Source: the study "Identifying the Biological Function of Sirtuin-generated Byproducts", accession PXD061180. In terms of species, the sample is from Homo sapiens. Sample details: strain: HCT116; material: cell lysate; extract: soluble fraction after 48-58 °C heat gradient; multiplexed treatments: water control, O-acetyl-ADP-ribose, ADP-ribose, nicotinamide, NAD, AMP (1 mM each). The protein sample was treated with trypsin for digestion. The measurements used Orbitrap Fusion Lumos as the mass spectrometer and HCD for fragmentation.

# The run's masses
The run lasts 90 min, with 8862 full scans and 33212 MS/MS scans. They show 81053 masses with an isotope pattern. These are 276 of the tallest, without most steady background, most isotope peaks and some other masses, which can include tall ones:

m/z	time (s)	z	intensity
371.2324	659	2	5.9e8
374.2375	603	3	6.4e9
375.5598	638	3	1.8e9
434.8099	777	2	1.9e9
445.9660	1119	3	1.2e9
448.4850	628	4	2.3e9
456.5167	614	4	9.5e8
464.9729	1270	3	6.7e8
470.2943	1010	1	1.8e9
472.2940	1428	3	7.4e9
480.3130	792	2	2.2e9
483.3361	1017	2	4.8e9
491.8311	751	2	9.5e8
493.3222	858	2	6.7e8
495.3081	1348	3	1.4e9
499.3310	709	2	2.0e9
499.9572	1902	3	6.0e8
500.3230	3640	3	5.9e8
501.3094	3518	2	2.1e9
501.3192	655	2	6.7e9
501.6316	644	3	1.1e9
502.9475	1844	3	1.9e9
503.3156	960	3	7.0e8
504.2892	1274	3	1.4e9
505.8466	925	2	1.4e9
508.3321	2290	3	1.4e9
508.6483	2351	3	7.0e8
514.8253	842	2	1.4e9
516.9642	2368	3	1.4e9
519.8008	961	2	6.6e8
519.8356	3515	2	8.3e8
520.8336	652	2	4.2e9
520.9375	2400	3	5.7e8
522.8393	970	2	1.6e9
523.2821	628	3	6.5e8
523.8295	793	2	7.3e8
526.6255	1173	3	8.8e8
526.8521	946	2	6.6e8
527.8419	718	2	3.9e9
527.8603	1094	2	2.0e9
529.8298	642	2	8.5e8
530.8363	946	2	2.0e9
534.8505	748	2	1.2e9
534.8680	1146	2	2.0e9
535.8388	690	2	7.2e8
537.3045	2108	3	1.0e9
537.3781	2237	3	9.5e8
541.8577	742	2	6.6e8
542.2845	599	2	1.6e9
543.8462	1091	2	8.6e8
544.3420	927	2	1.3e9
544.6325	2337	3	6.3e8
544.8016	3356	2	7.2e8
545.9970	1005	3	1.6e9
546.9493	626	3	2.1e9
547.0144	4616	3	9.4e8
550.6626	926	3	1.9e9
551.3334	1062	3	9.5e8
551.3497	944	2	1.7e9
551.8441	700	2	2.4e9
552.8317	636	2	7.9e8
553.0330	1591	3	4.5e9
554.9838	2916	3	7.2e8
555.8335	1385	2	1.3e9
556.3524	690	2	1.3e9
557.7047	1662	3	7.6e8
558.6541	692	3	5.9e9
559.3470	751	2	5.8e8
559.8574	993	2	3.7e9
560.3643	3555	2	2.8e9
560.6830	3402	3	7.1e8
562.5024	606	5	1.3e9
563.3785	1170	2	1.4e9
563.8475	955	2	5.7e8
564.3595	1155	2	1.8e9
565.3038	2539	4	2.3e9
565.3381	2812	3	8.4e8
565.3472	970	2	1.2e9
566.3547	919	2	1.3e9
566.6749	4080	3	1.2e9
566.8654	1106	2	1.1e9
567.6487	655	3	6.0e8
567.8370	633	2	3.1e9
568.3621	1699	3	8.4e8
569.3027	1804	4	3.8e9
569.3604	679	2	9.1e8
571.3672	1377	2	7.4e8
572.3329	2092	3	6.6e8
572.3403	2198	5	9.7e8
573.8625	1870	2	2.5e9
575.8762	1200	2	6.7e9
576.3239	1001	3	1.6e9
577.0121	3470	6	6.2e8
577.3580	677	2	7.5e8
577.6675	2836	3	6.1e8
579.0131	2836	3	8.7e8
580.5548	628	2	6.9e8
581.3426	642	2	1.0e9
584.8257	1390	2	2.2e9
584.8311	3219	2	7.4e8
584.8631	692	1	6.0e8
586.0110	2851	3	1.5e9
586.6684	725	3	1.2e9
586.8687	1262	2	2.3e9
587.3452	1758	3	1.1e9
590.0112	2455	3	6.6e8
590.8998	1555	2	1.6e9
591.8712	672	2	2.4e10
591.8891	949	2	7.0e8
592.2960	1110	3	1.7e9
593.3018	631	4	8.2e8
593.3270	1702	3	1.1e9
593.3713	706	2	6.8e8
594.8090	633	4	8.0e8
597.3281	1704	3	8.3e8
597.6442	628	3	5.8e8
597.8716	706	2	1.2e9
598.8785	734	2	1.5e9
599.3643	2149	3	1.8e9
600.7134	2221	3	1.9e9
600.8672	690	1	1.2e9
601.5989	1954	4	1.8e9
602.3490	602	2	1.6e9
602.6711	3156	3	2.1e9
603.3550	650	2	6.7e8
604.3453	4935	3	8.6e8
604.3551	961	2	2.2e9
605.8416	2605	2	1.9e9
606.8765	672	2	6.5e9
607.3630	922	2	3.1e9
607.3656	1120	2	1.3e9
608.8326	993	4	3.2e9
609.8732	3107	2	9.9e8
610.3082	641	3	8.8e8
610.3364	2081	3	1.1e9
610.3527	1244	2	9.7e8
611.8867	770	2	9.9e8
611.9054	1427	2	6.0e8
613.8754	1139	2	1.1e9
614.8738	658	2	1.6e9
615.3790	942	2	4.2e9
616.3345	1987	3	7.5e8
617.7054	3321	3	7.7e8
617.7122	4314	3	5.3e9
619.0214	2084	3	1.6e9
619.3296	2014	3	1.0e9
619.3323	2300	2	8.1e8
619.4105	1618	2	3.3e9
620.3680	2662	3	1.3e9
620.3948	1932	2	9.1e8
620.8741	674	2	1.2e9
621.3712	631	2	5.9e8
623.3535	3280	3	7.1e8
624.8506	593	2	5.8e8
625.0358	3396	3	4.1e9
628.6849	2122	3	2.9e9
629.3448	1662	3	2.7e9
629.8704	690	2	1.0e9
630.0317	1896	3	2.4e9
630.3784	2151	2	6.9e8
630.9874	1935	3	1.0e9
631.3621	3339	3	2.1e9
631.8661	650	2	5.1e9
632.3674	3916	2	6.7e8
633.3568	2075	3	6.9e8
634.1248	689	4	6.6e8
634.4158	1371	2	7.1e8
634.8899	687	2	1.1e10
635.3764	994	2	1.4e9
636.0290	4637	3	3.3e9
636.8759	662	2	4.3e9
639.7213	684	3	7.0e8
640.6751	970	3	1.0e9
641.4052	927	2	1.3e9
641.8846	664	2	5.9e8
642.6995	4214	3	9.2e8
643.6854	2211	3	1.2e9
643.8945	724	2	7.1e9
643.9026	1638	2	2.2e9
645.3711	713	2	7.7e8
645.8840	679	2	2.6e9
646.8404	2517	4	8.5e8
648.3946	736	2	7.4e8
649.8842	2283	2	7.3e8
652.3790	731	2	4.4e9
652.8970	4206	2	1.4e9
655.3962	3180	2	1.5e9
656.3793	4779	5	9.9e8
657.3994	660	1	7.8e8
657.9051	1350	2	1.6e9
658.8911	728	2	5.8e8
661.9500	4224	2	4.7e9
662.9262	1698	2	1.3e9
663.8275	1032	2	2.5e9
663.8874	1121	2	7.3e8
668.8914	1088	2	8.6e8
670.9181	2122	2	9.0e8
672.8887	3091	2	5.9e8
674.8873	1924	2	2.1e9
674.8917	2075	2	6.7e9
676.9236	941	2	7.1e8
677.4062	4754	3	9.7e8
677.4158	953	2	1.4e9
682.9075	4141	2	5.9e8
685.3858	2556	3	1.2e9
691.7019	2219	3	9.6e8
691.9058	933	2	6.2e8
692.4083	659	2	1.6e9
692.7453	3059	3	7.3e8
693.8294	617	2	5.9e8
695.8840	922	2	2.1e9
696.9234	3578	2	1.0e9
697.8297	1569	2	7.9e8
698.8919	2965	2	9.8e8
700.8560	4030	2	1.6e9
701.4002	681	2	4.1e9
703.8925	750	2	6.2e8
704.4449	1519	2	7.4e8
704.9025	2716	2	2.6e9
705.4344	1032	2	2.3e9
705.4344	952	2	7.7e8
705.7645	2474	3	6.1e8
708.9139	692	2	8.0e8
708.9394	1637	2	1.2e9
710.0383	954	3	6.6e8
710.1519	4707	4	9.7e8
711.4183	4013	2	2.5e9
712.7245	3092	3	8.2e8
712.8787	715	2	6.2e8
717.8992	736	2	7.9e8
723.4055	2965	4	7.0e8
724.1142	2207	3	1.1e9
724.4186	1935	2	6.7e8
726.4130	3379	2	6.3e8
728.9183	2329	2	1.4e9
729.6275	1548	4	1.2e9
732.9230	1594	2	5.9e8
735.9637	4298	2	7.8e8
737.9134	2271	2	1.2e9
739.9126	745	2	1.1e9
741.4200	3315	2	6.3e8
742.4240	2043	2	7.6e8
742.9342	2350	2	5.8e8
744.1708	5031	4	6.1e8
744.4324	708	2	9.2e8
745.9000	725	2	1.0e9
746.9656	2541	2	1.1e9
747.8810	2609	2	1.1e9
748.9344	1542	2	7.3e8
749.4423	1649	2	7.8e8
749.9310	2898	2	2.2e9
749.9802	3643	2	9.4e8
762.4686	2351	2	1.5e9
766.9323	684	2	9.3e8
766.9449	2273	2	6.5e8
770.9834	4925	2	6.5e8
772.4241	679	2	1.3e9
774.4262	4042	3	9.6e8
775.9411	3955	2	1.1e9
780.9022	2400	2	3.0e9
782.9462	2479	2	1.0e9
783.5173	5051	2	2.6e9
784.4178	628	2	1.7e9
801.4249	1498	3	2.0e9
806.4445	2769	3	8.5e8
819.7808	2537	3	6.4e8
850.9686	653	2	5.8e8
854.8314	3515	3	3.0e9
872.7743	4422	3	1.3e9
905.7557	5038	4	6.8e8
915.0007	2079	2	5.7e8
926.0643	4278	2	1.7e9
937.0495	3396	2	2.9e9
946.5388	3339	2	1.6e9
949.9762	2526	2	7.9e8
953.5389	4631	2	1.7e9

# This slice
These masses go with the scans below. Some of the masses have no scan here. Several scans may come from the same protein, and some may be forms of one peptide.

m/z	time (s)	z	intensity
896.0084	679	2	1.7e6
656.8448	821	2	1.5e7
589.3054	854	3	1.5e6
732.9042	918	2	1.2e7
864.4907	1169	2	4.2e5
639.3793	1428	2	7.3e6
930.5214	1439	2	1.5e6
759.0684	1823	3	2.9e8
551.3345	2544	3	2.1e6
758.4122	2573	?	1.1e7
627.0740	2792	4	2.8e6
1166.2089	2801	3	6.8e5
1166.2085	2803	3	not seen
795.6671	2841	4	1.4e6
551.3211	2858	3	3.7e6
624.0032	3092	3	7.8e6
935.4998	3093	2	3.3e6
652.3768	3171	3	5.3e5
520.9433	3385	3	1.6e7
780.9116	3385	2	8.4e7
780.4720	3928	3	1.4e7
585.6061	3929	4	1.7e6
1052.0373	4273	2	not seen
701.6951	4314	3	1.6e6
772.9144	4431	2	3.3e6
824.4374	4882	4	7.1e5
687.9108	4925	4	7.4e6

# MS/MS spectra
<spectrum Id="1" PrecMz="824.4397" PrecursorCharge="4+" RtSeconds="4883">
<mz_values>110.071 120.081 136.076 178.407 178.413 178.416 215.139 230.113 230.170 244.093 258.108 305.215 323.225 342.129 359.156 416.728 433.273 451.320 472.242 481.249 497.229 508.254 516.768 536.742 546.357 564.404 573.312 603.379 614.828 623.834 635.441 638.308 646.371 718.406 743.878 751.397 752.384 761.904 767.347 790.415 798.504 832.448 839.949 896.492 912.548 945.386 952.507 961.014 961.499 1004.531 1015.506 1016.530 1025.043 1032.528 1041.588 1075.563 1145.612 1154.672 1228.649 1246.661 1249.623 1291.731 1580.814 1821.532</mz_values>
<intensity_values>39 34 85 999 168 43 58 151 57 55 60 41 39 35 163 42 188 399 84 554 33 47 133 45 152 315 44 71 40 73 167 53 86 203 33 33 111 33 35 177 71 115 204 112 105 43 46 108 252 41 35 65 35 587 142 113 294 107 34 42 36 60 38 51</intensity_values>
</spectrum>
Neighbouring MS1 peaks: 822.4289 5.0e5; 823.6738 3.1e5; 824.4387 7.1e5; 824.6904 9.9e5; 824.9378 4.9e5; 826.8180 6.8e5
ID: [TMTpro]-QLGDNEAITQEIVGC[Carbamidomethyl]AHLENYALK[TMTpro], probability 0.99
Labelled peaks:
- 110.071: Imm-H
- 136.076: Imm-Y
- 215.139: internal-IT
- 230.113: internal-TQ
- 244.093: internal-NE
- 258.108: internal-QE
- 305.215: tag ion
- 359.156: internal-TQE
- 433.273: b1+
- 451.320: y1+
- 472.242: internal-ITQE
- 546.357: b2+
- 564.404: y2+
- 603.379: b3+
- 635.441: y3+
- 646.371: y8++
- 718.406: b4+
- 761.904: y10++
- 790.415: y11++
- 798.504: y4+
- 832.448: b5+
- 839.949: y12++
- 896.492: y13++
- 912.548: y5+
- 952.507: y14-NH3++
- 961.014: y14++
- 961.499: b6+
- 1004.531: a7+
- 1015.506: b7-NH3+
- 1016.530: y15-NH3++
- 1025.043: y15++
- 1032.528: b7+
- 1041.588: y6+
- 1075.563: y16++
- 1145.612: b8+
- 1154.672: y7+
- 1228.649: b9-H2O+
- 1246.661: b9+
- 1291.731: y8+

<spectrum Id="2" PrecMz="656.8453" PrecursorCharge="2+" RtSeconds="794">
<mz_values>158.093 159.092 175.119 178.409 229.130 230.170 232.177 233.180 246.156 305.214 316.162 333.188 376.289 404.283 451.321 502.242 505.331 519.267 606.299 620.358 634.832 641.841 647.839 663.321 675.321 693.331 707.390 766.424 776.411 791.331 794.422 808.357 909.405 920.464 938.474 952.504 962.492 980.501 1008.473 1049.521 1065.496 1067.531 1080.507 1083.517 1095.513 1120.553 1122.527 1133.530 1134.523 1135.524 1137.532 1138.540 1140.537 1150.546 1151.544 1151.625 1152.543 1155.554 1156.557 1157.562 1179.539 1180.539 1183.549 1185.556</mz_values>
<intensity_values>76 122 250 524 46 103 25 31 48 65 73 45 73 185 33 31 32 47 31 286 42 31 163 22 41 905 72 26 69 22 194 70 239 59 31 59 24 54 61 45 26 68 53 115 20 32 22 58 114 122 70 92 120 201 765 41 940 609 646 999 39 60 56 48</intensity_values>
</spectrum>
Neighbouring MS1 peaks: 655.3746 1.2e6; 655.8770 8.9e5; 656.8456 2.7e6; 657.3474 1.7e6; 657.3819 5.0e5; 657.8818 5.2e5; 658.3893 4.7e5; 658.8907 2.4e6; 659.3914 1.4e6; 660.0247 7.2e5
ID: [TMTpro]-VTDSSWSAR, probability 0.99
Labelled peaks:
- 158.093: y1-NH3+
- 159.092: Imm-W
- 175.119: y1+
- 229.130: y2-NH3+
- 246.156: y2+
- 305.214: tag ion
- 316.162: y3-NH3+
- 333.188: y3+
- 376.289: a1+
- 404.283: b1+
- 502.242: y4-NH3+
- 505.331: b2+
- 519.267: y4+
- 606.299: y5+
- 620.358: b3+
- 647.839: parent-H2O++
- 675.321: y6-H2O+
- 693.331: y6+
- 707.390: b4+
- 766.424: a5+
- 776.411: b5-H2O+
- 791.331: y7-NH3+
- 794.422: b5+
- 808.357: y7+
- 909.405: y8+
- 952.504: a6+
- 962.492: b6-H2O+
- 980.501: b6+
- 1049.521: b7-H2O+
- 1067.531: b7+
- 1120.553: b8-H2O+

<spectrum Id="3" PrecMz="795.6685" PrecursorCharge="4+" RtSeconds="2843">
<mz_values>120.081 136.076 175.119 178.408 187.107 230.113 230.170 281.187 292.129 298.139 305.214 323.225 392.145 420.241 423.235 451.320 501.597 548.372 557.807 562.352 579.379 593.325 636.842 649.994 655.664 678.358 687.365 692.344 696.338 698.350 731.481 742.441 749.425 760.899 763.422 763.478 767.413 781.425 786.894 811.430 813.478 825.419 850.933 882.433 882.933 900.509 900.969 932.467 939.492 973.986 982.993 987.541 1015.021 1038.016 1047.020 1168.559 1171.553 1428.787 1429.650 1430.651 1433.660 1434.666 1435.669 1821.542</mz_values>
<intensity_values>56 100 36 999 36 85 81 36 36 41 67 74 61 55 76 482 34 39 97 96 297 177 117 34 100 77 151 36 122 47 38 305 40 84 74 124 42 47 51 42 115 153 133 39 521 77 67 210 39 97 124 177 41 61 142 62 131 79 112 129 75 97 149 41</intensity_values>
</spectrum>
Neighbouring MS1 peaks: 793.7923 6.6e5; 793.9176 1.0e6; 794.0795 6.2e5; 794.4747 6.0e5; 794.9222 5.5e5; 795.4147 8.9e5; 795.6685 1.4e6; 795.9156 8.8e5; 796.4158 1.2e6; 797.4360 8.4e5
ID: [TMTpro]-M[Oxidation]DK[TMTpro]N[Deamidated]ASTFEDVTQVSSAYQK[TMTpro] via the M+1 peak, probability 0.90
Labelled peaks:
- 120.081: Imm-F
- 136.076: Imm-Y
- 187.107: internal-VS
- 230.113: internal-TQ
- 292.129: internal-YQ
- 305.214: tag ion
- 392.145: internal-FED
- 451.320: y1+
- 557.807: b4++
- 562.352: y2-NH3+
- 579.379: y2+
- 593.325: b5++
- 636.842: b6++
- 678.358: b7-H2O++
- 687.365: b7++
- 742.441: y3+
- 760.899: b8++
- 813.478: y4+
- 825.419: b9++
- 882.933: b10++
- 900.509: y5+
- 932.467: b11++
- 973.986: b12-H2O++
- 982.993: b12++
- 987.541: y6+
- 1038.016: b13-H2O++
- 1047.020: b13++

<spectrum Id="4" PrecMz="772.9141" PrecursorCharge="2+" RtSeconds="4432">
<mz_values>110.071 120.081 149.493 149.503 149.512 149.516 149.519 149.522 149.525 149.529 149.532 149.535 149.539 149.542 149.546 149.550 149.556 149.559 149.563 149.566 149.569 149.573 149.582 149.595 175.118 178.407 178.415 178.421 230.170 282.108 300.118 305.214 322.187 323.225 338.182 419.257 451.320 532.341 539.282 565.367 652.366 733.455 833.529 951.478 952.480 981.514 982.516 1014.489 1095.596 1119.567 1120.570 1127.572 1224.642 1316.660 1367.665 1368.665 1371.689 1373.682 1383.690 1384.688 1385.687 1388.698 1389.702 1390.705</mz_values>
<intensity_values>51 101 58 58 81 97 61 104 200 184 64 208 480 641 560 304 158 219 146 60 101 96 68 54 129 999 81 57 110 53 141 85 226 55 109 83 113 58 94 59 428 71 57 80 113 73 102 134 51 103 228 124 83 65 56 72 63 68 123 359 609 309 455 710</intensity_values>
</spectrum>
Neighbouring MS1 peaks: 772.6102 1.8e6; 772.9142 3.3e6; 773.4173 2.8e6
ID: [TMTpro]-NLGFGMGIEFR, probability 0.90
Labelled peaks:
- 120.081: Imm-F
- 175.118: y1+
- 305.214: tag ion
- 322.187: y2+
- 419.257: b1+
- 532.341: b2+
- 981.514: b7+

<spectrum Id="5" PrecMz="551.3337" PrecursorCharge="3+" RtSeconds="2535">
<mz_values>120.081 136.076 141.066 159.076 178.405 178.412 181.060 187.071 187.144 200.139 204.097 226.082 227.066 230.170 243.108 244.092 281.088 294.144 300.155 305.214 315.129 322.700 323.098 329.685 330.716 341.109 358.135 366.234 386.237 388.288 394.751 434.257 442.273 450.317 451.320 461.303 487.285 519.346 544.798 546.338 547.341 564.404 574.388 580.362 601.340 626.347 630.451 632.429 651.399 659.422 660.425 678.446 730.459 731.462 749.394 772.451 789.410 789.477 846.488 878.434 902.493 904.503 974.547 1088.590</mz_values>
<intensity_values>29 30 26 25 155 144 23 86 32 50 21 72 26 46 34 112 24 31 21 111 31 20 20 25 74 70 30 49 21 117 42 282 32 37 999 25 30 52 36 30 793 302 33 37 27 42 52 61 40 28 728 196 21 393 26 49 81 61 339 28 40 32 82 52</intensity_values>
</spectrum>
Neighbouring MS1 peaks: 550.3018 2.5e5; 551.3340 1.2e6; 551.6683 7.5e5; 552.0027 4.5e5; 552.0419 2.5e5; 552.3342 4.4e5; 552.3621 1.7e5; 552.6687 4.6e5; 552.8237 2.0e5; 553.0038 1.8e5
ID: [TMTpro]-ELLADQNLK[TMTpro], probability 0.99
Labelled peaks:
- 159.076: internal-AD-CO
- 187.071: internal-AD
- 243.108: internal-QN
- 244.092: internal-DQ
- 300.155: internal-LAD
- 305.214: tag ion
- 315.129: internal-ADQ
- 358.135: internal-DQN
- 434.257: b1+
- 451.320: y1+
- 519.346: a2+
- 547.341: b2+
- 564.404: y2+
- 632.429: a3+
- 660.425: b3+
- 678.446: y3+
- 731.462: b4+
- 789.477: y4-NH3+
- 846.488: b5+
- 904.503: y5-NH3+
- 974.547: b6+
- 1088.590: b7+

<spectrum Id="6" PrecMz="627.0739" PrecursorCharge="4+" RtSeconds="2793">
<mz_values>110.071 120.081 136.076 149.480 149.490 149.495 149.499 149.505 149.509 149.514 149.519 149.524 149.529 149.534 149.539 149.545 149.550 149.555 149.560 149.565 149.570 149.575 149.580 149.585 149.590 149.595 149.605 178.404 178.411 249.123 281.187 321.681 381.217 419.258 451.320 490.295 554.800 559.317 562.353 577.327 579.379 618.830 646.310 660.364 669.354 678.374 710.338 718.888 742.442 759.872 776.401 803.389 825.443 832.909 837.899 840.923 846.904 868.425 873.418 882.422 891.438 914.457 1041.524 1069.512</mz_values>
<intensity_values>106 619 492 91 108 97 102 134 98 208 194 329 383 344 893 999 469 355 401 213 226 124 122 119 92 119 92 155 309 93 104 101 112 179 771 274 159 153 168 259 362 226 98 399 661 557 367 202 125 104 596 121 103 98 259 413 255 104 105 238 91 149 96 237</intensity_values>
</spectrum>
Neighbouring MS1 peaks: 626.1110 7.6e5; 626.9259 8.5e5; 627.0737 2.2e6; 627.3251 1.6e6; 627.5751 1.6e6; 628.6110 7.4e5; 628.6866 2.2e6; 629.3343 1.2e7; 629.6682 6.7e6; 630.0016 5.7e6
ID: no confident match

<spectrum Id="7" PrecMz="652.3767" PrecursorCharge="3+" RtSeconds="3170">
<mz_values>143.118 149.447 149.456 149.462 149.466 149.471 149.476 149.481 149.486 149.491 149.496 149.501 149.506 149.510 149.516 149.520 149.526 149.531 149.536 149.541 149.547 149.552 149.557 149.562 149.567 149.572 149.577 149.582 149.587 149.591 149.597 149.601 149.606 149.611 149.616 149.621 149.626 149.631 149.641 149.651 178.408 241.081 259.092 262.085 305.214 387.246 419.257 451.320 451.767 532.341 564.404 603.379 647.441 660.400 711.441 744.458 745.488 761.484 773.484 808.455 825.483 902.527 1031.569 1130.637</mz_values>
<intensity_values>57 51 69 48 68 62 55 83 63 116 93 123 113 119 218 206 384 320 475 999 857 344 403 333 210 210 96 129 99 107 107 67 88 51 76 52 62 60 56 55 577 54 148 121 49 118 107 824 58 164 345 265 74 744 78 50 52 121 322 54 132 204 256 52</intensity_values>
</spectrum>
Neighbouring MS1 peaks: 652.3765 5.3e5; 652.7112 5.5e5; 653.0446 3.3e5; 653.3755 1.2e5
ID: [TMTpro]-NIAGIEEVNM[Oxidation]IK[TMTpro], probability 0.99
Labelled peaks:
- 305.214: tag ion
- 419.257: b1+
- 451.320: y1+
- 532.341: b2+
- 564.404: y2+
- 603.379: b3+
- 647.441: y3-CH4SO+
- 660.400: b4+
- 711.441: y3+
- 745.488: a5+
- 761.484: y4-CH4SO+
- 773.484: b5+
- 808.455: y4-NH3+
- 825.483: y4+
- 902.527: b6+
- 1031.569: b7+
- 1130.637: b8+

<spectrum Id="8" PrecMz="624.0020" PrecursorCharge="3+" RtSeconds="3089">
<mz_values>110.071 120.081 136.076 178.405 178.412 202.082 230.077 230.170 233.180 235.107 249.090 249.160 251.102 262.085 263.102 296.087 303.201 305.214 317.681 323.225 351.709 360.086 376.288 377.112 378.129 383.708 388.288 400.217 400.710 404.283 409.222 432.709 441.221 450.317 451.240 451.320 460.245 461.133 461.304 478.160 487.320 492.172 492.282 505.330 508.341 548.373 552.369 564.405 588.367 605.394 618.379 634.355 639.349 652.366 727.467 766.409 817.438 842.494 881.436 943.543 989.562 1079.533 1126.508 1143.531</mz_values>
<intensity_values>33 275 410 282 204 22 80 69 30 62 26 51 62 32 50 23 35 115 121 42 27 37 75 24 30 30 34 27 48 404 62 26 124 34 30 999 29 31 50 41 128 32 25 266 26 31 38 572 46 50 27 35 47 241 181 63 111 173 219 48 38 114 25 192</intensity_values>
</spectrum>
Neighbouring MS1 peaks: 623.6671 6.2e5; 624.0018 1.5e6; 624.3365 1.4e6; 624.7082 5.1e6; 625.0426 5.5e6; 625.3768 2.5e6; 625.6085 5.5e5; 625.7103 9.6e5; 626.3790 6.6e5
ID: [TMTpro]-VTM[Oxidation]NDFDYLK[TMTpro], probability 0.99
Labelled peaks:
- 120.081: Imm-F
- 136.076: Imm-Y
- 202.082: internal-ND-CO
- 230.077: internal-ND
- 235.107: internal-DF-CO
- 249.090: internal-TM[Oxidation]
- 262.085: internal-M[Oxidation]N
- 263.102: internal-DF
- 305.214: tag ion
- 376.288: a1+
- 377.112: internal-M[Oxidation]ND
- 378.129: internal-DFD
- 404.283: b1+
- 451.320: y1+
- 478.160: internal-TM[Oxidation]ND
- 487.320: b2-H2O+
- 492.172: internal-NDFD
- 505.330: b2+
- 564.405: y2+
- 588.367: b3-CH4SO+
- 634.355: b3-H2O+
- 652.366: b3+
- 727.467: y3+
- 766.409: b4+
- 817.438: b5-CH4SO+
- 842.494: y4+
- 881.436: b5+
- 989.562: y5+
- 1079.533: b7-CH4SO+
- 1126.508: b7-NH3+
- 1143.531: b7+

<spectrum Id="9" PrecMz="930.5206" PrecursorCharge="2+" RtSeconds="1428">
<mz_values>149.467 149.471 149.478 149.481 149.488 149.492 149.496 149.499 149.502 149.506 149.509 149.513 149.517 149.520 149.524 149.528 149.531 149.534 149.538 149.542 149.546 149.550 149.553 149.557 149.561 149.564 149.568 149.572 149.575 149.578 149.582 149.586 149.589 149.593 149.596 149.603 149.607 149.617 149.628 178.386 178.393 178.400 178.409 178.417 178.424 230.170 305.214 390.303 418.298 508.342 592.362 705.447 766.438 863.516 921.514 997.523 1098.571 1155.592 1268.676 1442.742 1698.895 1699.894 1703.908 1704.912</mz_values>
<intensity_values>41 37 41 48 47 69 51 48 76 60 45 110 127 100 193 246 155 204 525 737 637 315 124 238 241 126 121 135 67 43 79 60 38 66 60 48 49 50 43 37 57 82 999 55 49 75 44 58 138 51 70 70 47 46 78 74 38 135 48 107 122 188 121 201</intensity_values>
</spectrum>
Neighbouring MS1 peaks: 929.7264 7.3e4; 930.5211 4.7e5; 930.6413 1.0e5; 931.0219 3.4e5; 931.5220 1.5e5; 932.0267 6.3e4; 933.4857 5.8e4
ID: [TMTpro]-LSSLGTGSSSGNGK[TMTpro], probability 0.90
Labelled peaks:
- 305.214: tag ion
- 390.303: a1+
- 418.298: b1+
- 508.342: y2+
- 592.362: b3+
- 705.447: b4+
- 766.438: y5+
- 863.516: b6+
- 921.514: parent-H2O++
- 997.523: y8+
- 1098.571: y9+
- 1155.592: y10+
- 1268.676: y11+
- 1442.742: y13+

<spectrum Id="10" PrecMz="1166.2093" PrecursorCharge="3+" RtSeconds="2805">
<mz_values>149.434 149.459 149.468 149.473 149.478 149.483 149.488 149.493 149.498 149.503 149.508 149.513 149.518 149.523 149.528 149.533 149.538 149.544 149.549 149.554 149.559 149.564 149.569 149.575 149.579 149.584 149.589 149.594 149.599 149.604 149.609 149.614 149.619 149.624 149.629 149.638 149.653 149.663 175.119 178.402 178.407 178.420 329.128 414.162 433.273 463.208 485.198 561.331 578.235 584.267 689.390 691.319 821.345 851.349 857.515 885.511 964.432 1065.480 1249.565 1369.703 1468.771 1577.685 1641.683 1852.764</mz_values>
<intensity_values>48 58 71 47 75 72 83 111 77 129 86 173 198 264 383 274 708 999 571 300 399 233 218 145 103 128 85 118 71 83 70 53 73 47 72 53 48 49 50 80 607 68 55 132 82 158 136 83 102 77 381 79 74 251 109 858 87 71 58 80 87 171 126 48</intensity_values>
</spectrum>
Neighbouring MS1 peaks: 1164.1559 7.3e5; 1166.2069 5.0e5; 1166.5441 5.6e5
ID: [TMTpro]-QQQPVPNSDAVLNC[Carbamidomethyl]PAC[Carbamidomethyl]M[Oxidation]TTLC[Carbamidomethyl]LDC[Carbamidomethyl]QR, probability 0.99
Labelled peaks:
- 175.119: y1+
- 329.128: internal-C[Carbamidomethyl]PA
- 414.162: internal-PNSD
- 433.273: b1+
- 463.208: y3+
- 485.198: internal-PNSDA
- 561.331: b2+
- 578.235: y4+
- 584.267: internal-PNSDAV
- 689.390: b3+
- 691.319: y5+
- 821.345: y13++
- 851.349: y6+
- 857.515: a5+
- 885.511: b5+
- 964.432: y7+
- 1065.480: y8+
- 1249.565: y10-CH4SO+
- 1369.703: b10+
- 1468.771: b11+
- 1577.685: y13-CH4SO+
- 1641.683: y13+

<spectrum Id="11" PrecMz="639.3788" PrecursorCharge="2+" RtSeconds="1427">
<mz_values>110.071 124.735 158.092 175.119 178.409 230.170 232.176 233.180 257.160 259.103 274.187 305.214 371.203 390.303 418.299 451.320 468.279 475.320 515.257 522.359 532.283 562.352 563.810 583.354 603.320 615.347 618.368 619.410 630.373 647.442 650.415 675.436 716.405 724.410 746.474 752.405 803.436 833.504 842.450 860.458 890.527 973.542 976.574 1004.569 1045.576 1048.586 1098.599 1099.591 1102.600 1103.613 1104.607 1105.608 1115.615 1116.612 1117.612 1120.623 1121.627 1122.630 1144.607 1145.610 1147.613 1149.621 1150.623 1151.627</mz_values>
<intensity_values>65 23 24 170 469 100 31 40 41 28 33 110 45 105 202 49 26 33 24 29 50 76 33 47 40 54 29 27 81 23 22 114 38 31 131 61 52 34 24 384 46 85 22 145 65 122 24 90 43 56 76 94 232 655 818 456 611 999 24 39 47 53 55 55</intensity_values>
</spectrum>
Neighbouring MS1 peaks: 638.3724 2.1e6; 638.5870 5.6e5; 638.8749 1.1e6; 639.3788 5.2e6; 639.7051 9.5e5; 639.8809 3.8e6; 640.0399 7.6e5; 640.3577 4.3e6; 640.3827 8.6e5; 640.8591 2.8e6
ID: [TMTpro]-IGSLASGNVR, probability 0.99
Labelled peaks:
- 158.092: y1-NH3+
- 175.119: y1+
- 257.160: y2-NH3+
- 259.103: internal-SGN
- 274.187: y2+
- 305.214: tag ion
- 371.203: y3-NH3+
- 390.303: a1+
- 418.299: b1+
- 475.320: b2+
- 515.257: y5-NH3+
- 532.283: y5+
- 562.352: b3+
- 603.320: y6+
- 630.373: parent-H2O++
- 647.442: a4+
- 675.436: b4+
- 716.405: y7+
- 746.474: b5+
- 803.436: y8+
- 833.504: b6+
- 842.450: y9-H2O+
- 860.458: y9+
- 890.527: b7+
- 976.574: a8+
- 1004.569: b8+

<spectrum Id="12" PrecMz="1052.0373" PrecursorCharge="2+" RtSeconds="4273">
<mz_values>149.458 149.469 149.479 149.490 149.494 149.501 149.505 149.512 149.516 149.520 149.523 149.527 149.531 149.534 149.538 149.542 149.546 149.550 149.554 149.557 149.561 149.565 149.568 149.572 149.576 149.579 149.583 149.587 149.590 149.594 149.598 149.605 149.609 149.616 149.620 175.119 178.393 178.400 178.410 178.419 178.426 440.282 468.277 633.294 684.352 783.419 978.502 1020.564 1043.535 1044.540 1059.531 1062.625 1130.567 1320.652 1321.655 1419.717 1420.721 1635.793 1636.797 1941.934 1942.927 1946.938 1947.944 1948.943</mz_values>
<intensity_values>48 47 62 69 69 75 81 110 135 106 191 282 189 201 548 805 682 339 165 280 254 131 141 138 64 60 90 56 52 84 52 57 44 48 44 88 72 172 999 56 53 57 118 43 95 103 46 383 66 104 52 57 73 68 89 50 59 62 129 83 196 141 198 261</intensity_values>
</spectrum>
ID: [TMTpro]-YSEVFEAINITNNER, probability 0.90
Labelled peaks:
- 175.119: y1+
- 440.282: a1+
- 468.277: b1+
- 633.294: y5+
- 684.352: b3+
- 783.419: b4+
- 1044.540: y9+
- 1059.531: b6+
- 1130.567: b7+
- 1320.652: y11+
- 1321.655: y11+ 13C
- 1419.717: y12+
- 1420.721: y12+ 13C
- 1635.793: y14+

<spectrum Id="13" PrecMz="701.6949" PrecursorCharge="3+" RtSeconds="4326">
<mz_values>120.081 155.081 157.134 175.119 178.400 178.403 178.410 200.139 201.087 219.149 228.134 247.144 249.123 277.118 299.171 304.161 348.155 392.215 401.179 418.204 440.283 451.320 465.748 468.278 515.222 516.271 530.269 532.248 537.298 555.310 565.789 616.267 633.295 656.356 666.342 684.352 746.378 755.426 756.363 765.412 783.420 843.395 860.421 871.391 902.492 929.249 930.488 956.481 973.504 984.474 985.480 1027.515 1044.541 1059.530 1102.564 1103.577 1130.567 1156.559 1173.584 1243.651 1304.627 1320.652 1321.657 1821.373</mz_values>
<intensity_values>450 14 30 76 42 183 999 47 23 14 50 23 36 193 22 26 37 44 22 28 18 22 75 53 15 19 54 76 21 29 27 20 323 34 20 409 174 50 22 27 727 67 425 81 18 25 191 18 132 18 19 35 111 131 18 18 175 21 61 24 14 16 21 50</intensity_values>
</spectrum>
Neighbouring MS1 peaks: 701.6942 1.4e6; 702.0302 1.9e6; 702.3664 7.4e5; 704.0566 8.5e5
Same neutral mass as scan 12, at another charge. The peaks in common include that scan's b3+, b4+, b6+, b7+, y1+, y5+, y9+ and y11+.
ID: [TMTpro]-YSEVFEAINITNNER, probability 0.99
Labelled peaks:
- 120.081: Imm-F
- 175.119: y1+
- 200.139: internal-IN-CO
- 201.087: internal-EA
- 219.149: internal-VF-CO
- 228.134: internal-IN
- 247.144: internal-VF
- 249.123: internal-FE-CO
- 277.118: internal-FE
- 299.171: internal-AIN
- 304.161: y2+
- 348.155: internal-FEA
- 401.179: y3-NH3+
- 418.204: y3+
- 440.283: a1+
- 468.278: b1+
- 515.222: y4-NH3+
- 532.248: y4+
- 537.298: b2-H2O+
- 555.310: b2+
- 616.267: y5-NH3+
- 633.295: y5+
- 656.356: a3+
- 666.342: b3-H2O+
- 684.352: b3+
- 746.378: y6+
- 755.426: a4+
- 765.412: b4-H2O+
- 783.420: b4+
- 843.395: y7-NH3+
- 860.421: y7+
- 902.492: a5+
- 930.488: b5+
- 956.481: y8-NH3+
- 973.504: y8+
- 1027.515: y9-NH3+
- 1044.541: y9+
- 1059.530: b6+
- 1130.567: b7+
- 1156.559: y10-NH3+
- 1173.584: y10+
- 1243.651: b8+
- 1320.652: y11+
- 1321.657: y11+ 13C

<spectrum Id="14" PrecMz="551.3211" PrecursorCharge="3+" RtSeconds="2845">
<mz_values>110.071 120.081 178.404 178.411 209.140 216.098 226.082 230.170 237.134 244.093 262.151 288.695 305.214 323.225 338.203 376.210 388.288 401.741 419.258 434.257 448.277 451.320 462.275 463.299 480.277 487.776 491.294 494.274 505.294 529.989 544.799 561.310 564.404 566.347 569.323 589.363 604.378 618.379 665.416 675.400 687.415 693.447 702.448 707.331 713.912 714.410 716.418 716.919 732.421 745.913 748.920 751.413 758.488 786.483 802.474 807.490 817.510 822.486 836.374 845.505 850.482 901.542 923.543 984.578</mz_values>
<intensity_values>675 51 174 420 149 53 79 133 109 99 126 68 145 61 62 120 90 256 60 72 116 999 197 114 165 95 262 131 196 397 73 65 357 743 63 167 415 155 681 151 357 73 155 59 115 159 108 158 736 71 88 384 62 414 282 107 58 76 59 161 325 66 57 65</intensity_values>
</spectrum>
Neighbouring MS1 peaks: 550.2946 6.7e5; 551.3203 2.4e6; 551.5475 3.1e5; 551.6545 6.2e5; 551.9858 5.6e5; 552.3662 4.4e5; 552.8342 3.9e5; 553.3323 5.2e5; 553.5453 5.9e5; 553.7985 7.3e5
ID: [TMTpro]-WLM[Oxidation]VHVDK[TMTpro], probability 0.99
Labelled peaks:
- 110.071: Imm-H
- 209.140: internal-VH-CO
- 237.134: internal-VH
- 305.214: tag ion
- 401.741: y4++
- 451.320: y1+
- 463.299: a1+
- 491.294: b1+
- 494.274: b5++
- 529.989: parent-CH4SO+++
- 566.347: y2+
- 604.378: b2+
- 665.416: y3+
- 687.415: b3-CH4SO+
- 751.413: b3+
- 786.483: b4-CH4SO+
- 802.474: y4+
- 822.486: a4+
- 850.482: b4+
- 901.542: y5+
- 923.543: b5-CH4SO+
- 984.578: y6-CH4SO+

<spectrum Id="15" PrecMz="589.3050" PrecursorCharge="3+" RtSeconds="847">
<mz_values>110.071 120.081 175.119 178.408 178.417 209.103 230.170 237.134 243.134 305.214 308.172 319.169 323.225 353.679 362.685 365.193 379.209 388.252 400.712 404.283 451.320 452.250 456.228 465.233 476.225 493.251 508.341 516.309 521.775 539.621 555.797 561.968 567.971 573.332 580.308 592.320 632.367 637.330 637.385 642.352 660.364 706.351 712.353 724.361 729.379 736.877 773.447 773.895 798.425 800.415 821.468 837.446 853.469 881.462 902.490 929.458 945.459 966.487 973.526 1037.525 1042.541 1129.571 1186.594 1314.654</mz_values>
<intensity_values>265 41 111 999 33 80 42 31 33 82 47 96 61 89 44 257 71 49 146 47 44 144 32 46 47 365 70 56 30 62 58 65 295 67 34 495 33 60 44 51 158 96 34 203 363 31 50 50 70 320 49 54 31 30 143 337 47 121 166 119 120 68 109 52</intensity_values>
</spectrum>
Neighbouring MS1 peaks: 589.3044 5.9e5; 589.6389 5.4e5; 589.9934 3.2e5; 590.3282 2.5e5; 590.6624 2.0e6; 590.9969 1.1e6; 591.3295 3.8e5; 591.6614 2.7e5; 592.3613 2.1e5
ID: [TMTpro]-M[Oxidation]QGSLEAHVNGFR, probability 0.99
Labelled peaks:
- 110.071: Imm-H
- 120.081: Imm-F
- 175.119: y1+
- 209.103: internal-AH
- 237.134: internal-HV
- 243.134: internal-LE
- 305.214: tag ion
- 308.172: internal-AHV
- 365.193: y6++
- 379.209: y3+
- 400.712: y7++
- 452.250: b1+
- 456.228: y8-H2O++
- 465.233: y8++
- 476.225: y4-NH3+
- 493.251: y4+
- 516.309: b2-CH4SO+
- 521.775: y9++
- 567.971: parent-CH4SO+++
- 573.332: b3-CH4SO+
- 580.308: b2+
- 592.320: y5+
- 637.330: b3+
- 660.364: b4-CH4SO+
- 706.351: b4-H2O+
- 712.353: y6-NH3+
- 724.361: b4+
- 729.379: y6+
- 773.447: b5-CH4SO+
- 800.415: y7+
- 837.446: b5+
- 902.490: b6-CH4SO+
- 929.458: y8+
- 966.487: b6+
- 973.526: b7-CH4SO+
- 1037.525: b7+
- 1042.541: y9+
- 1129.571: y10+
- 1186.594: y11+
- 1314.654: y12+

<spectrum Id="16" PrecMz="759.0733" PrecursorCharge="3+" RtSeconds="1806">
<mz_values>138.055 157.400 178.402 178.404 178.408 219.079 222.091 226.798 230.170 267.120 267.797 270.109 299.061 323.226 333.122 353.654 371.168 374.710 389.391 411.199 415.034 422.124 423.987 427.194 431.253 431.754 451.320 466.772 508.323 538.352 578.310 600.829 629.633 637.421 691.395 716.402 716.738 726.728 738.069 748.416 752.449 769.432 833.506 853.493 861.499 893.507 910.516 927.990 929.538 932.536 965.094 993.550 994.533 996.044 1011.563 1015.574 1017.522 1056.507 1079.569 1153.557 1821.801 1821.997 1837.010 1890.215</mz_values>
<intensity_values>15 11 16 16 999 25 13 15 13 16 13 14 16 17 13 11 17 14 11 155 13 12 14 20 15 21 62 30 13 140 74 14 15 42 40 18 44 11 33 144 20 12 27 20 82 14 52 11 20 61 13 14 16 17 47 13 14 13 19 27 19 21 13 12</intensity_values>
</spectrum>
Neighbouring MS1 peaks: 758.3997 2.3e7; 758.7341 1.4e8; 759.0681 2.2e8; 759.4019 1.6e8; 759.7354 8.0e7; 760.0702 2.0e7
ID: [TMTpro]-SADIGIAM[Oxidation]GQTGTDVSK[TMTpro], probability 0.99
Labelled peaks:
- 333.122: internal-M[Oxidation]GQ
- 451.320: y1+
- 538.352: y2+
- 578.310: b3+
- 637.421: y3+
- 691.395: b4+
- 748.416: b5+
- 752.449: y4+
- 833.506: a6+
- 853.493: y5+
- 861.499: b6+
- 910.516: y6+
- 932.536: b7+
- 993.550: y7-H2O+
- 994.533: y7-NH3+
- 1011.563: y7+
- 1015.574: b8-CH4SO+
- 1079.569: b8+

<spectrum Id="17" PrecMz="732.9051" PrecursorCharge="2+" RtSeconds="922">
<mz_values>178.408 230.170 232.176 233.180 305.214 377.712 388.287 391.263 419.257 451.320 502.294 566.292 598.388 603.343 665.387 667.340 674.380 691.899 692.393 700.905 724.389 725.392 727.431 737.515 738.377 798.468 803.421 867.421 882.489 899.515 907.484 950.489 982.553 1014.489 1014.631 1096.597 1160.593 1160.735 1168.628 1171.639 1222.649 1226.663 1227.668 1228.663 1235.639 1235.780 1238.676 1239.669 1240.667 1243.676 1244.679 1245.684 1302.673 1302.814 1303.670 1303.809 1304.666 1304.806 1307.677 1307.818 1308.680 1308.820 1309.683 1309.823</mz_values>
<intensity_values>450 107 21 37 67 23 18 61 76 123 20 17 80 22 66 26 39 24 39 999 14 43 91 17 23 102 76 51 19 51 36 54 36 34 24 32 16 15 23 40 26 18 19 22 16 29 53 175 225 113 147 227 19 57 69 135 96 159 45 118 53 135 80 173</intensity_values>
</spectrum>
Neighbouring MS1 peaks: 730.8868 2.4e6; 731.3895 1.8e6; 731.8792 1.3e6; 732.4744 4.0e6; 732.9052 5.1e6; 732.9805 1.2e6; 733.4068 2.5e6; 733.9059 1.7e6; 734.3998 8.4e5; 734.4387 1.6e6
ID: [TMTpro]-NM[Oxidation]TAEFK[TMTpro], probability 0.90
Labelled peaks:
- 305.214: tag ion
- 391.263: a1+
- 419.257: b1+
- 451.320: y1+
- 502.294: b2-CH4SO+
- 566.292: b2+
- 598.388: y2+
- 603.343: b3-CH4SO+
- 667.340: b3+
- 674.380: b4-CH4SO+
- 700.905: parent-CH4SO++
- 724.389: parent-NH3++
- 727.431: y3+
- 738.377: b4+
- 798.468: y4+
- 803.421: b5-CH4SO+
- 867.421: b5+
- 882.489: y5-NH3+
- 899.515: y5+
- 950.489: b6-CH4SO+
- 982.553: y6-CH4SO+
- 1014.489: b6+

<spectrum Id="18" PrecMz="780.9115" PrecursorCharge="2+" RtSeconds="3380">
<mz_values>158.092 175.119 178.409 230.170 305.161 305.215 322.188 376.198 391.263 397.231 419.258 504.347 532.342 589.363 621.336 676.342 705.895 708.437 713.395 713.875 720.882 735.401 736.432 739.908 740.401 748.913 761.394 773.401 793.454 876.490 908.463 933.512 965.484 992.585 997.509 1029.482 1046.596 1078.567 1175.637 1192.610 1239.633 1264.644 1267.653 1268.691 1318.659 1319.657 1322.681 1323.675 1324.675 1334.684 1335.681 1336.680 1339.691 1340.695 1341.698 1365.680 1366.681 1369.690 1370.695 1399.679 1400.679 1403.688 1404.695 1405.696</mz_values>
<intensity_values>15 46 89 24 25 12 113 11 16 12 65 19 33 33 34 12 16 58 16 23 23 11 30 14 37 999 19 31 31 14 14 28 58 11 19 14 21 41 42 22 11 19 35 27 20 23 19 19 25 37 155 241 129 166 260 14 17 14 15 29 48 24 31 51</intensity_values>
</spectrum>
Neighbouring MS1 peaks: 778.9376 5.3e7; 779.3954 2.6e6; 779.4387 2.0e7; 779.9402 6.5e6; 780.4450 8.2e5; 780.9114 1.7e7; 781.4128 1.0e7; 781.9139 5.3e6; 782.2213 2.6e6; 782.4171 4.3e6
Against scan 4, this peptide measures about 15.99 Da heavier. Recurring here: scan 4's b1+, b2+, y1+ and y2+. Moved by the same mass: scan 4's b7+ to 997.509.
ID: [TMTpro]-NLGFGM[Oxidation]GIEFR, probability 0.90
Labelled peaks:
- 158.092: y1-NH3+
- 175.119: y1+
- 305.161: y2-NH3+
- 305.215: tag ion
- 322.188: y2+
- 391.263: a1+
- 419.258: b1+
- 504.347: a2+
- 532.342: b2+
- 589.363: b3+
- 621.336: y5+
- 708.437: a4+
- 736.432: b4+
- 748.913: parent-CH4SO++
- 761.394: y7-CH4SO+
- 793.454: b5+
- 876.490: b6-CH4SO+
- 908.463: y8-CH4SO+
- 933.512: b7-CH4SO+
- 965.484: y9-CH4SO+
- 997.509: b7+
- 1029.482: y9+
- 1046.596: b8-CH4SO+
- 1078.567: y10-CH4SO+
- 1175.637: b9-CH4SO+
- 1239.633: b9+
- 1369.690: b10-NH3+
- 1370.695: b10-NH3+ 13C

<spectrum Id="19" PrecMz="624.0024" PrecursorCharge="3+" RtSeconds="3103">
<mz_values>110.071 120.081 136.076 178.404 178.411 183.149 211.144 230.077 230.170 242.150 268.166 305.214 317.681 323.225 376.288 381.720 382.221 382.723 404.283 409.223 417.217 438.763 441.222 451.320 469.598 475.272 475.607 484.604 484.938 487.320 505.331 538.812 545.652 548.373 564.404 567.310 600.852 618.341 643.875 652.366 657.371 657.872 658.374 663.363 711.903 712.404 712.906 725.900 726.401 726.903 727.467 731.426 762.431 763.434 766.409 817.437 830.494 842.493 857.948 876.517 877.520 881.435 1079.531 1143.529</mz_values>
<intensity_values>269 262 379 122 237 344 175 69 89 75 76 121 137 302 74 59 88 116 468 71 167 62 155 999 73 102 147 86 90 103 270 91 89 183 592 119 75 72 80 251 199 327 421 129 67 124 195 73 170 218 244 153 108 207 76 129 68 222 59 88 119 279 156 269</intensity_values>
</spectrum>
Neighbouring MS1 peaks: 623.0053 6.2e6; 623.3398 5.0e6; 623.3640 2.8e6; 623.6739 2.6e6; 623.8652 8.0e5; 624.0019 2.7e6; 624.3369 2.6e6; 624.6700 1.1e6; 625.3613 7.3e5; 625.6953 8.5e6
The same precursor as scan 8 and at about the same time. The peaks in common include scan 8's b3+, b4+, b5+, b7+, y1+, y2+, y3+ and y4+.
ID: [TMTpro]-VTM[Oxidation]NDFDYLK[TMTpro], probability 0.99
Labelled peaks:
- 120.081: Imm-F
- 136.076: Imm-Y
- 305.214: tag ion
- 376.288: a1+
- 404.283: b1+
- 451.320: y1+
- 487.320: b2-H2O+
- 505.331: b2+
- 564.404: y2+
- 652.366: b3+
- 727.467: y3+
- 766.409: b4+
- 817.437: b5-CH4SO+
- 842.493: y4+
- 881.435: b5+
- 1079.531: b7-CH4SO+
- 1143.529: b7+

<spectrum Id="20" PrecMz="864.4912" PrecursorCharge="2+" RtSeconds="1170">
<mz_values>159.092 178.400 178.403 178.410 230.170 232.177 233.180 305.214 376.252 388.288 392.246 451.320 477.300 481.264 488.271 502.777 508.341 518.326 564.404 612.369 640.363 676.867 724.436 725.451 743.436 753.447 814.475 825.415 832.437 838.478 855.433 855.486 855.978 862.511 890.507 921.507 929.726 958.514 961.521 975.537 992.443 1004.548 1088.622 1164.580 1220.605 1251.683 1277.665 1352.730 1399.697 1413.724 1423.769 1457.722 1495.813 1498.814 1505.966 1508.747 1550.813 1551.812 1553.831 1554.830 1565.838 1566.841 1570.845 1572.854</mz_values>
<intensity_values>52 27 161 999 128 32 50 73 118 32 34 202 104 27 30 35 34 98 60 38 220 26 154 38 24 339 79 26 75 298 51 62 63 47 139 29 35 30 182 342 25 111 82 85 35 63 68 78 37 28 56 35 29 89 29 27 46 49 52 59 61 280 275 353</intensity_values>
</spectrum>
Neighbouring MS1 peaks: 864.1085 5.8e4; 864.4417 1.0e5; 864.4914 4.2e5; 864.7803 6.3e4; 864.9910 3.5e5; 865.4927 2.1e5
ID: [TMTpro]-ATYIHNC[Carbamidomethyl]LK[TMTpro], probability 0.99
Labelled peaks:
- 305.214: tag ion
- 376.252: b1+
- 451.320: y1+
- 477.300: b2+
- 488.271: y5++
- 502.777: b6++
- 564.404: y2+
- 612.369: a3+
- 640.363: b3+
- 676.867: y8++
- 724.436: y3+
- 725.451: a4+
- 753.447: b4+
- 838.478: y4+
- 855.486: parent-H2O++
- 855.978: parent-NH3++
- 862.511: a5+
- 890.507: b5+
- 958.514: y5-NH3+
- 975.537: y5+
- 1004.548: b6+
- 1088.622: y6+
- 1164.580: b7+
- 1251.683: y7+
- 1277.665: b8+
- 1352.730: y8+

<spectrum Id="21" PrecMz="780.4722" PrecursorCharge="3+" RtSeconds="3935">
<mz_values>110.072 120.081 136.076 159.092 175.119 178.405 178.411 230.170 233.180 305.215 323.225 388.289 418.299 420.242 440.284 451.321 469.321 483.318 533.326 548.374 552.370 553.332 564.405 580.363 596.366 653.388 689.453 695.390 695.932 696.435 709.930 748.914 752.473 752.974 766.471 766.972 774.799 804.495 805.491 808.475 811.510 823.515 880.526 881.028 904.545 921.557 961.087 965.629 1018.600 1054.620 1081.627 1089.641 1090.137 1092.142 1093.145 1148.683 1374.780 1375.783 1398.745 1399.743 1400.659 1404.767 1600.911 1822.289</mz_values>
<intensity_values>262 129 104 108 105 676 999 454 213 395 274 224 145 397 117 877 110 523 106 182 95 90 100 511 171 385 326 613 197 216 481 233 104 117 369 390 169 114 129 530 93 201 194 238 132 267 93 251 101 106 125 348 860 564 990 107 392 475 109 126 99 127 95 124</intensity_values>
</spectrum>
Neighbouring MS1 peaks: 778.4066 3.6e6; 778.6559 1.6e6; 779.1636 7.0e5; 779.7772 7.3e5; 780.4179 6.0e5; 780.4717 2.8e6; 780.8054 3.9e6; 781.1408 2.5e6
ID: [TMTpro]-DLK[TMTpro]PENLLLDEK[TMTpro], probability 0.99
Labelled peaks:
- 305.215: tag ion
- 420.242: b1+
- 451.321: y1+
- 483.318: b3++
- 533.326: b2+
- 580.363: y2+
- 596.366: b5++
- 653.388: b6++
- 695.390: y3+
- 709.930: b7++
- 766.471: b8++
- 766.972: b8++ 13C
- 774.799: parent-NH3+++
- 808.475: y4+
- 880.526: b10++
- 881.028: b10++ 13C
- 921.557: y5+
- 965.629: b3+
- 1148.683: y7+
- 1374.780: y9+
- 1375.783: y9+ 13C

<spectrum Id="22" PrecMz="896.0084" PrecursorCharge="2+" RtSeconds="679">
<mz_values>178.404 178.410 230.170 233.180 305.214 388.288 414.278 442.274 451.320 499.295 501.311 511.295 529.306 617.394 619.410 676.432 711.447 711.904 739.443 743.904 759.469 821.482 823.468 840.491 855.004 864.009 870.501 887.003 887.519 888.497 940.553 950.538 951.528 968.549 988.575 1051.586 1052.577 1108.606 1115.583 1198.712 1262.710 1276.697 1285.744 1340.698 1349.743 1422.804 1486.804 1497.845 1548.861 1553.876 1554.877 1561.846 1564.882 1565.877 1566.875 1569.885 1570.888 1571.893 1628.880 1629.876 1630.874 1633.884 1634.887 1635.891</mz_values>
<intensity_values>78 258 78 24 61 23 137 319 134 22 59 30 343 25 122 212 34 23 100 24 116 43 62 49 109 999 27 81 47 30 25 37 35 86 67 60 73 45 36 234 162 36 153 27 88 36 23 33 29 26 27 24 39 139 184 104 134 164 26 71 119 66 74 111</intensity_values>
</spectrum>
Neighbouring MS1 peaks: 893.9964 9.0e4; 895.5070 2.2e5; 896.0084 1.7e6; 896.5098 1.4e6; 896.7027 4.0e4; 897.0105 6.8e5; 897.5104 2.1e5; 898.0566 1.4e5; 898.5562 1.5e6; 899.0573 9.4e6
ID: [TMTpro]-HSPLTQM[Oxidation]GPAK[TMTpro], probability 0.99
Labelled peaks:
- 305.214: tag ion
- 414.278: a1+
- 442.274: b1+
- 451.320: y1+
- 501.311: a2+
- 511.295: b2-H2O+
- 529.306: b2+
- 619.410: y3+
- 676.432: y4+
- 711.447: a4+
- 739.443: b4+
- 759.469: y5-CH4SO+
- 823.468: y5+
- 840.491: b5+
- 864.009: parent-CH4SO++
- 887.003: parent-H2O++
- 940.553: a6+
- 950.538: b6-H2O+
- 951.528: y6+
- 968.549: b6+
- 988.575: y7-CH4SO+
- 1051.586: b7-CH4SO+
- 1052.577: y7+
- 1108.606: b8-CH4SO+
- 1115.583: b7+
- 1198.712: y9-CH4SO+
- 1262.710: y9+
- 1276.697: b10-CH4SO+
- 1285.744: y10-CH4SO+
- 1340.698: b10+
- 1349.743: y10+

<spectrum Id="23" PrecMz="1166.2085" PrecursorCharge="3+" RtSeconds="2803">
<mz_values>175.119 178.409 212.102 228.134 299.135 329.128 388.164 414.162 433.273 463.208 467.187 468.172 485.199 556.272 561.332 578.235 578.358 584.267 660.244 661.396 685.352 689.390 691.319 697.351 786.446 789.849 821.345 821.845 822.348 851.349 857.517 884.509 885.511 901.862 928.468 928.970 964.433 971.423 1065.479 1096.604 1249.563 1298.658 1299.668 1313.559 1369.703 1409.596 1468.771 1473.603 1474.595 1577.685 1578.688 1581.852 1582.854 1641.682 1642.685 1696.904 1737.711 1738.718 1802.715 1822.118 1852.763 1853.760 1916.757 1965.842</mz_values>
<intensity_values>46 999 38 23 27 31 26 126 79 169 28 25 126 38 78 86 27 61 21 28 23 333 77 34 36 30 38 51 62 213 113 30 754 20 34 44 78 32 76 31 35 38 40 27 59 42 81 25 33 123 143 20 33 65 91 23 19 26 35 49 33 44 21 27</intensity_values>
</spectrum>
Same precursor as scan 10 and at about the same time. The peaks in common include that scan's y3+, y4+, y5+, y6+, y7+, y8+, y13+ and y13++.
ID: [TMTpro]-QQQPVPNSDAVLNC[Carbamidomethyl]PAC[Carbamidomethyl]M[Oxidation]TTLC[Carbamidomethyl]LDC[Carbamidomethyl]QR, probability 0.99
Labelled peaks:
- 175.119: y1+
- 212.102: internal-PN
- 228.134: internal-LN
- 299.135: internal-PNS
- 329.128: internal-C[Carbamidomethyl]PA
- 388.164: internal-LNC[Carbamidomethyl]
- 414.162: internal-PNSD
- 433.273: b1+
- 463.208: y3+
- 485.199: internal-PNSDA
- 561.332: b2+
- 578.235: y4+
- 584.267: internal-PNSDAV
- 661.396: a3+
- 689.390: b3+
- 691.319: y5+
- 786.446: b4+
- 821.345: y13++
- 821.845: y13++ 13C
- 822.348: y13++ 13C2
- 851.349: y6+
- 857.517: a5+
- 885.511: b5+
- 964.433: y7+
- 1065.479: y8+
- 1096.604: b7+
- 1249.563: y10-CH4SO+
- 1298.658: b9+
- 1299.668: b9+ 13C
- 1313.559: y10+
- 1369.703: b10+
- 1409.596: y11-CH4SO+
- 1468.771: b11+
- 1473.603: y11+
- 1474.595: y11+ 13C
- 1577.685: y13-CH4SO+
- 1578.688: y13-CH4SO+ 13C
- 1581.852: b12+
- 1582.854: b12+ 13C
- 1641.682: y13+
- 1642.685: y13+ 13C
- 1737.711: y14-CH4SO+
- 1738.718: y14-CH4SO+ 13C

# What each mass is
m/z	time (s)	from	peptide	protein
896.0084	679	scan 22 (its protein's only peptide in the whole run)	[TMTpro]-HSPLTQM[Oxidation]GPAK[TMTpro]	MRPS28 (rests on one peptide)
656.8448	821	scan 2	[TMTpro]-VTDSSWSAR	LGALS3BP
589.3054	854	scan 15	[TMTpro]-M[Oxidation]QGSLEAHVNGFR	SUPT16H
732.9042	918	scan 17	[TMTpro]-NM[Oxidation]TAEFK[TMTpro]	RRP1B
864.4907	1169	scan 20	[TMTpro]-ATYIHNC[Carbamidomethyl]LK[TMTpro]	VTA1
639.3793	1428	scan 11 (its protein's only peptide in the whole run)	[TMTpro]-IGSLASGNVR	ADNP (rests on one peptide)
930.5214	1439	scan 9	[TMTpro]-LSSLGTGSSSGNGK[TMTpro]	EAPP
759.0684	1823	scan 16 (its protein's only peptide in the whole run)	[TMTpro]-SADIGIAM[Oxidation]GQTGTDVSK[TMTpro]	ATP2C2 (rests on one peptide)
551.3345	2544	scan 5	[TMTpro]-ELLADQNLK[TMTpro]	RRP1B
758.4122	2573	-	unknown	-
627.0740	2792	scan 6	unknown	-
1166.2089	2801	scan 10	[TMTpro]-QQQPVPNSDAVLNC[Carbamidomethyl]PAC[Carbamidomethyl]M[Oxidation]TTLC[Carbamidomethyl]LDC[Carbamidomethyl]QR	EAPP
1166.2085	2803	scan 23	[TMTpro]-QQQPVPNSDAVLNC[Carbamidomethyl]PAC[Carbamidomethyl]M[Oxidation]TTLC[Carbamidomethyl]LDC[Carbamidomethyl]QR	EAPP
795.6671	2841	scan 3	[TMTpro]-M[Oxidation]DK[TMTpro]N[Deamidated]ASTFEDVTQVSSAYQK[TMTpro] via the M+1 peak	CTTN
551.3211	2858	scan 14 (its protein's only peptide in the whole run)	[TMTpro]-WLM[Oxidation]VHVDK[TMTpro]	USP47 (rests on one peptide)
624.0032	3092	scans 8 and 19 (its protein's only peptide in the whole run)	[TMTpro]-VTM[Oxidation]NDFDYLK[TMTpro]	AKT2 (rests on one peptide)
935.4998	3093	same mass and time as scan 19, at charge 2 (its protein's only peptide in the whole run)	[TMTpro]-VTM[Oxidation]NDFDYLK[TMTpro]	AKT2 (rests on one peptide)
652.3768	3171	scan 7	[TMTpro]-NIAGIEEVNM[Oxidation]IK[TMTpro]	BTF3L4
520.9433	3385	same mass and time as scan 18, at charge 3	[TMTpro]-NLGFGM[Oxidation]GIEFR	SUPT16H
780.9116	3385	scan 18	[TMTpro]-NLGFGM[Oxidation]GIEFR	SUPT16H
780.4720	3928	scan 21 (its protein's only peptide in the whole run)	[TMTpro]-DLK[TMTpro]PENLLLDEK[TMTpro]	BRSK1 (or a close relative) (rests on one peptide)
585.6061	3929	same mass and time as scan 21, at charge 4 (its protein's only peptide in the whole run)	[TMTpro]-DLK[TMTpro]PENLLLDEK[TMTpro]	BRSK1 (or a close relative) (rests on one peptide)
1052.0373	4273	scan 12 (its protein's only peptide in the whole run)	[TMTpro]-YSEVFEAINITNNER	CSNK2A2 (rests on one peptide)
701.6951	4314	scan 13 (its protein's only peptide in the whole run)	[TMTpro]-YSEVFEAINITNNER	CSNK2A2 (rests on one peptide)
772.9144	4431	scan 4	[TMTpro]-NLGFGMGIEFR	SUPT16H
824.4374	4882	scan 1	[TMTpro]-QLGDNEAITQEIVGC[Carbamidomethyl]AHLENYALK[TMTpro]	VTA1
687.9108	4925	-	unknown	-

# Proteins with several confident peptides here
- Scans 1 and 20: 2 peptides of Vacuolar protein sorting-associated protein VTA1 homolog (VTA1, Q9NP79). These scans cover residues 73-96 and 149-157 of its 307 residues.
- Scans 4, 15 and 18: 2 peptides of FACT complex subunit SPT16 (SUPT16H, Q9Y5B9). These scans cover residues 347-357 and 676-688 of its 1047 residues.
- Scans 5 and 17: 2 peptides of Ribosomal RNA processing protein 1 homolog B (RRP1B, Q14684). These scans cover residues 183-191 and 691-697 of its 758 residues.
- Scans 9, 10 and 23: 2 peptides of E2F-associated phosphoprotein (EAPP, Q56P03). These scans cover residues 80-93 and 168-194 of its 285 residues.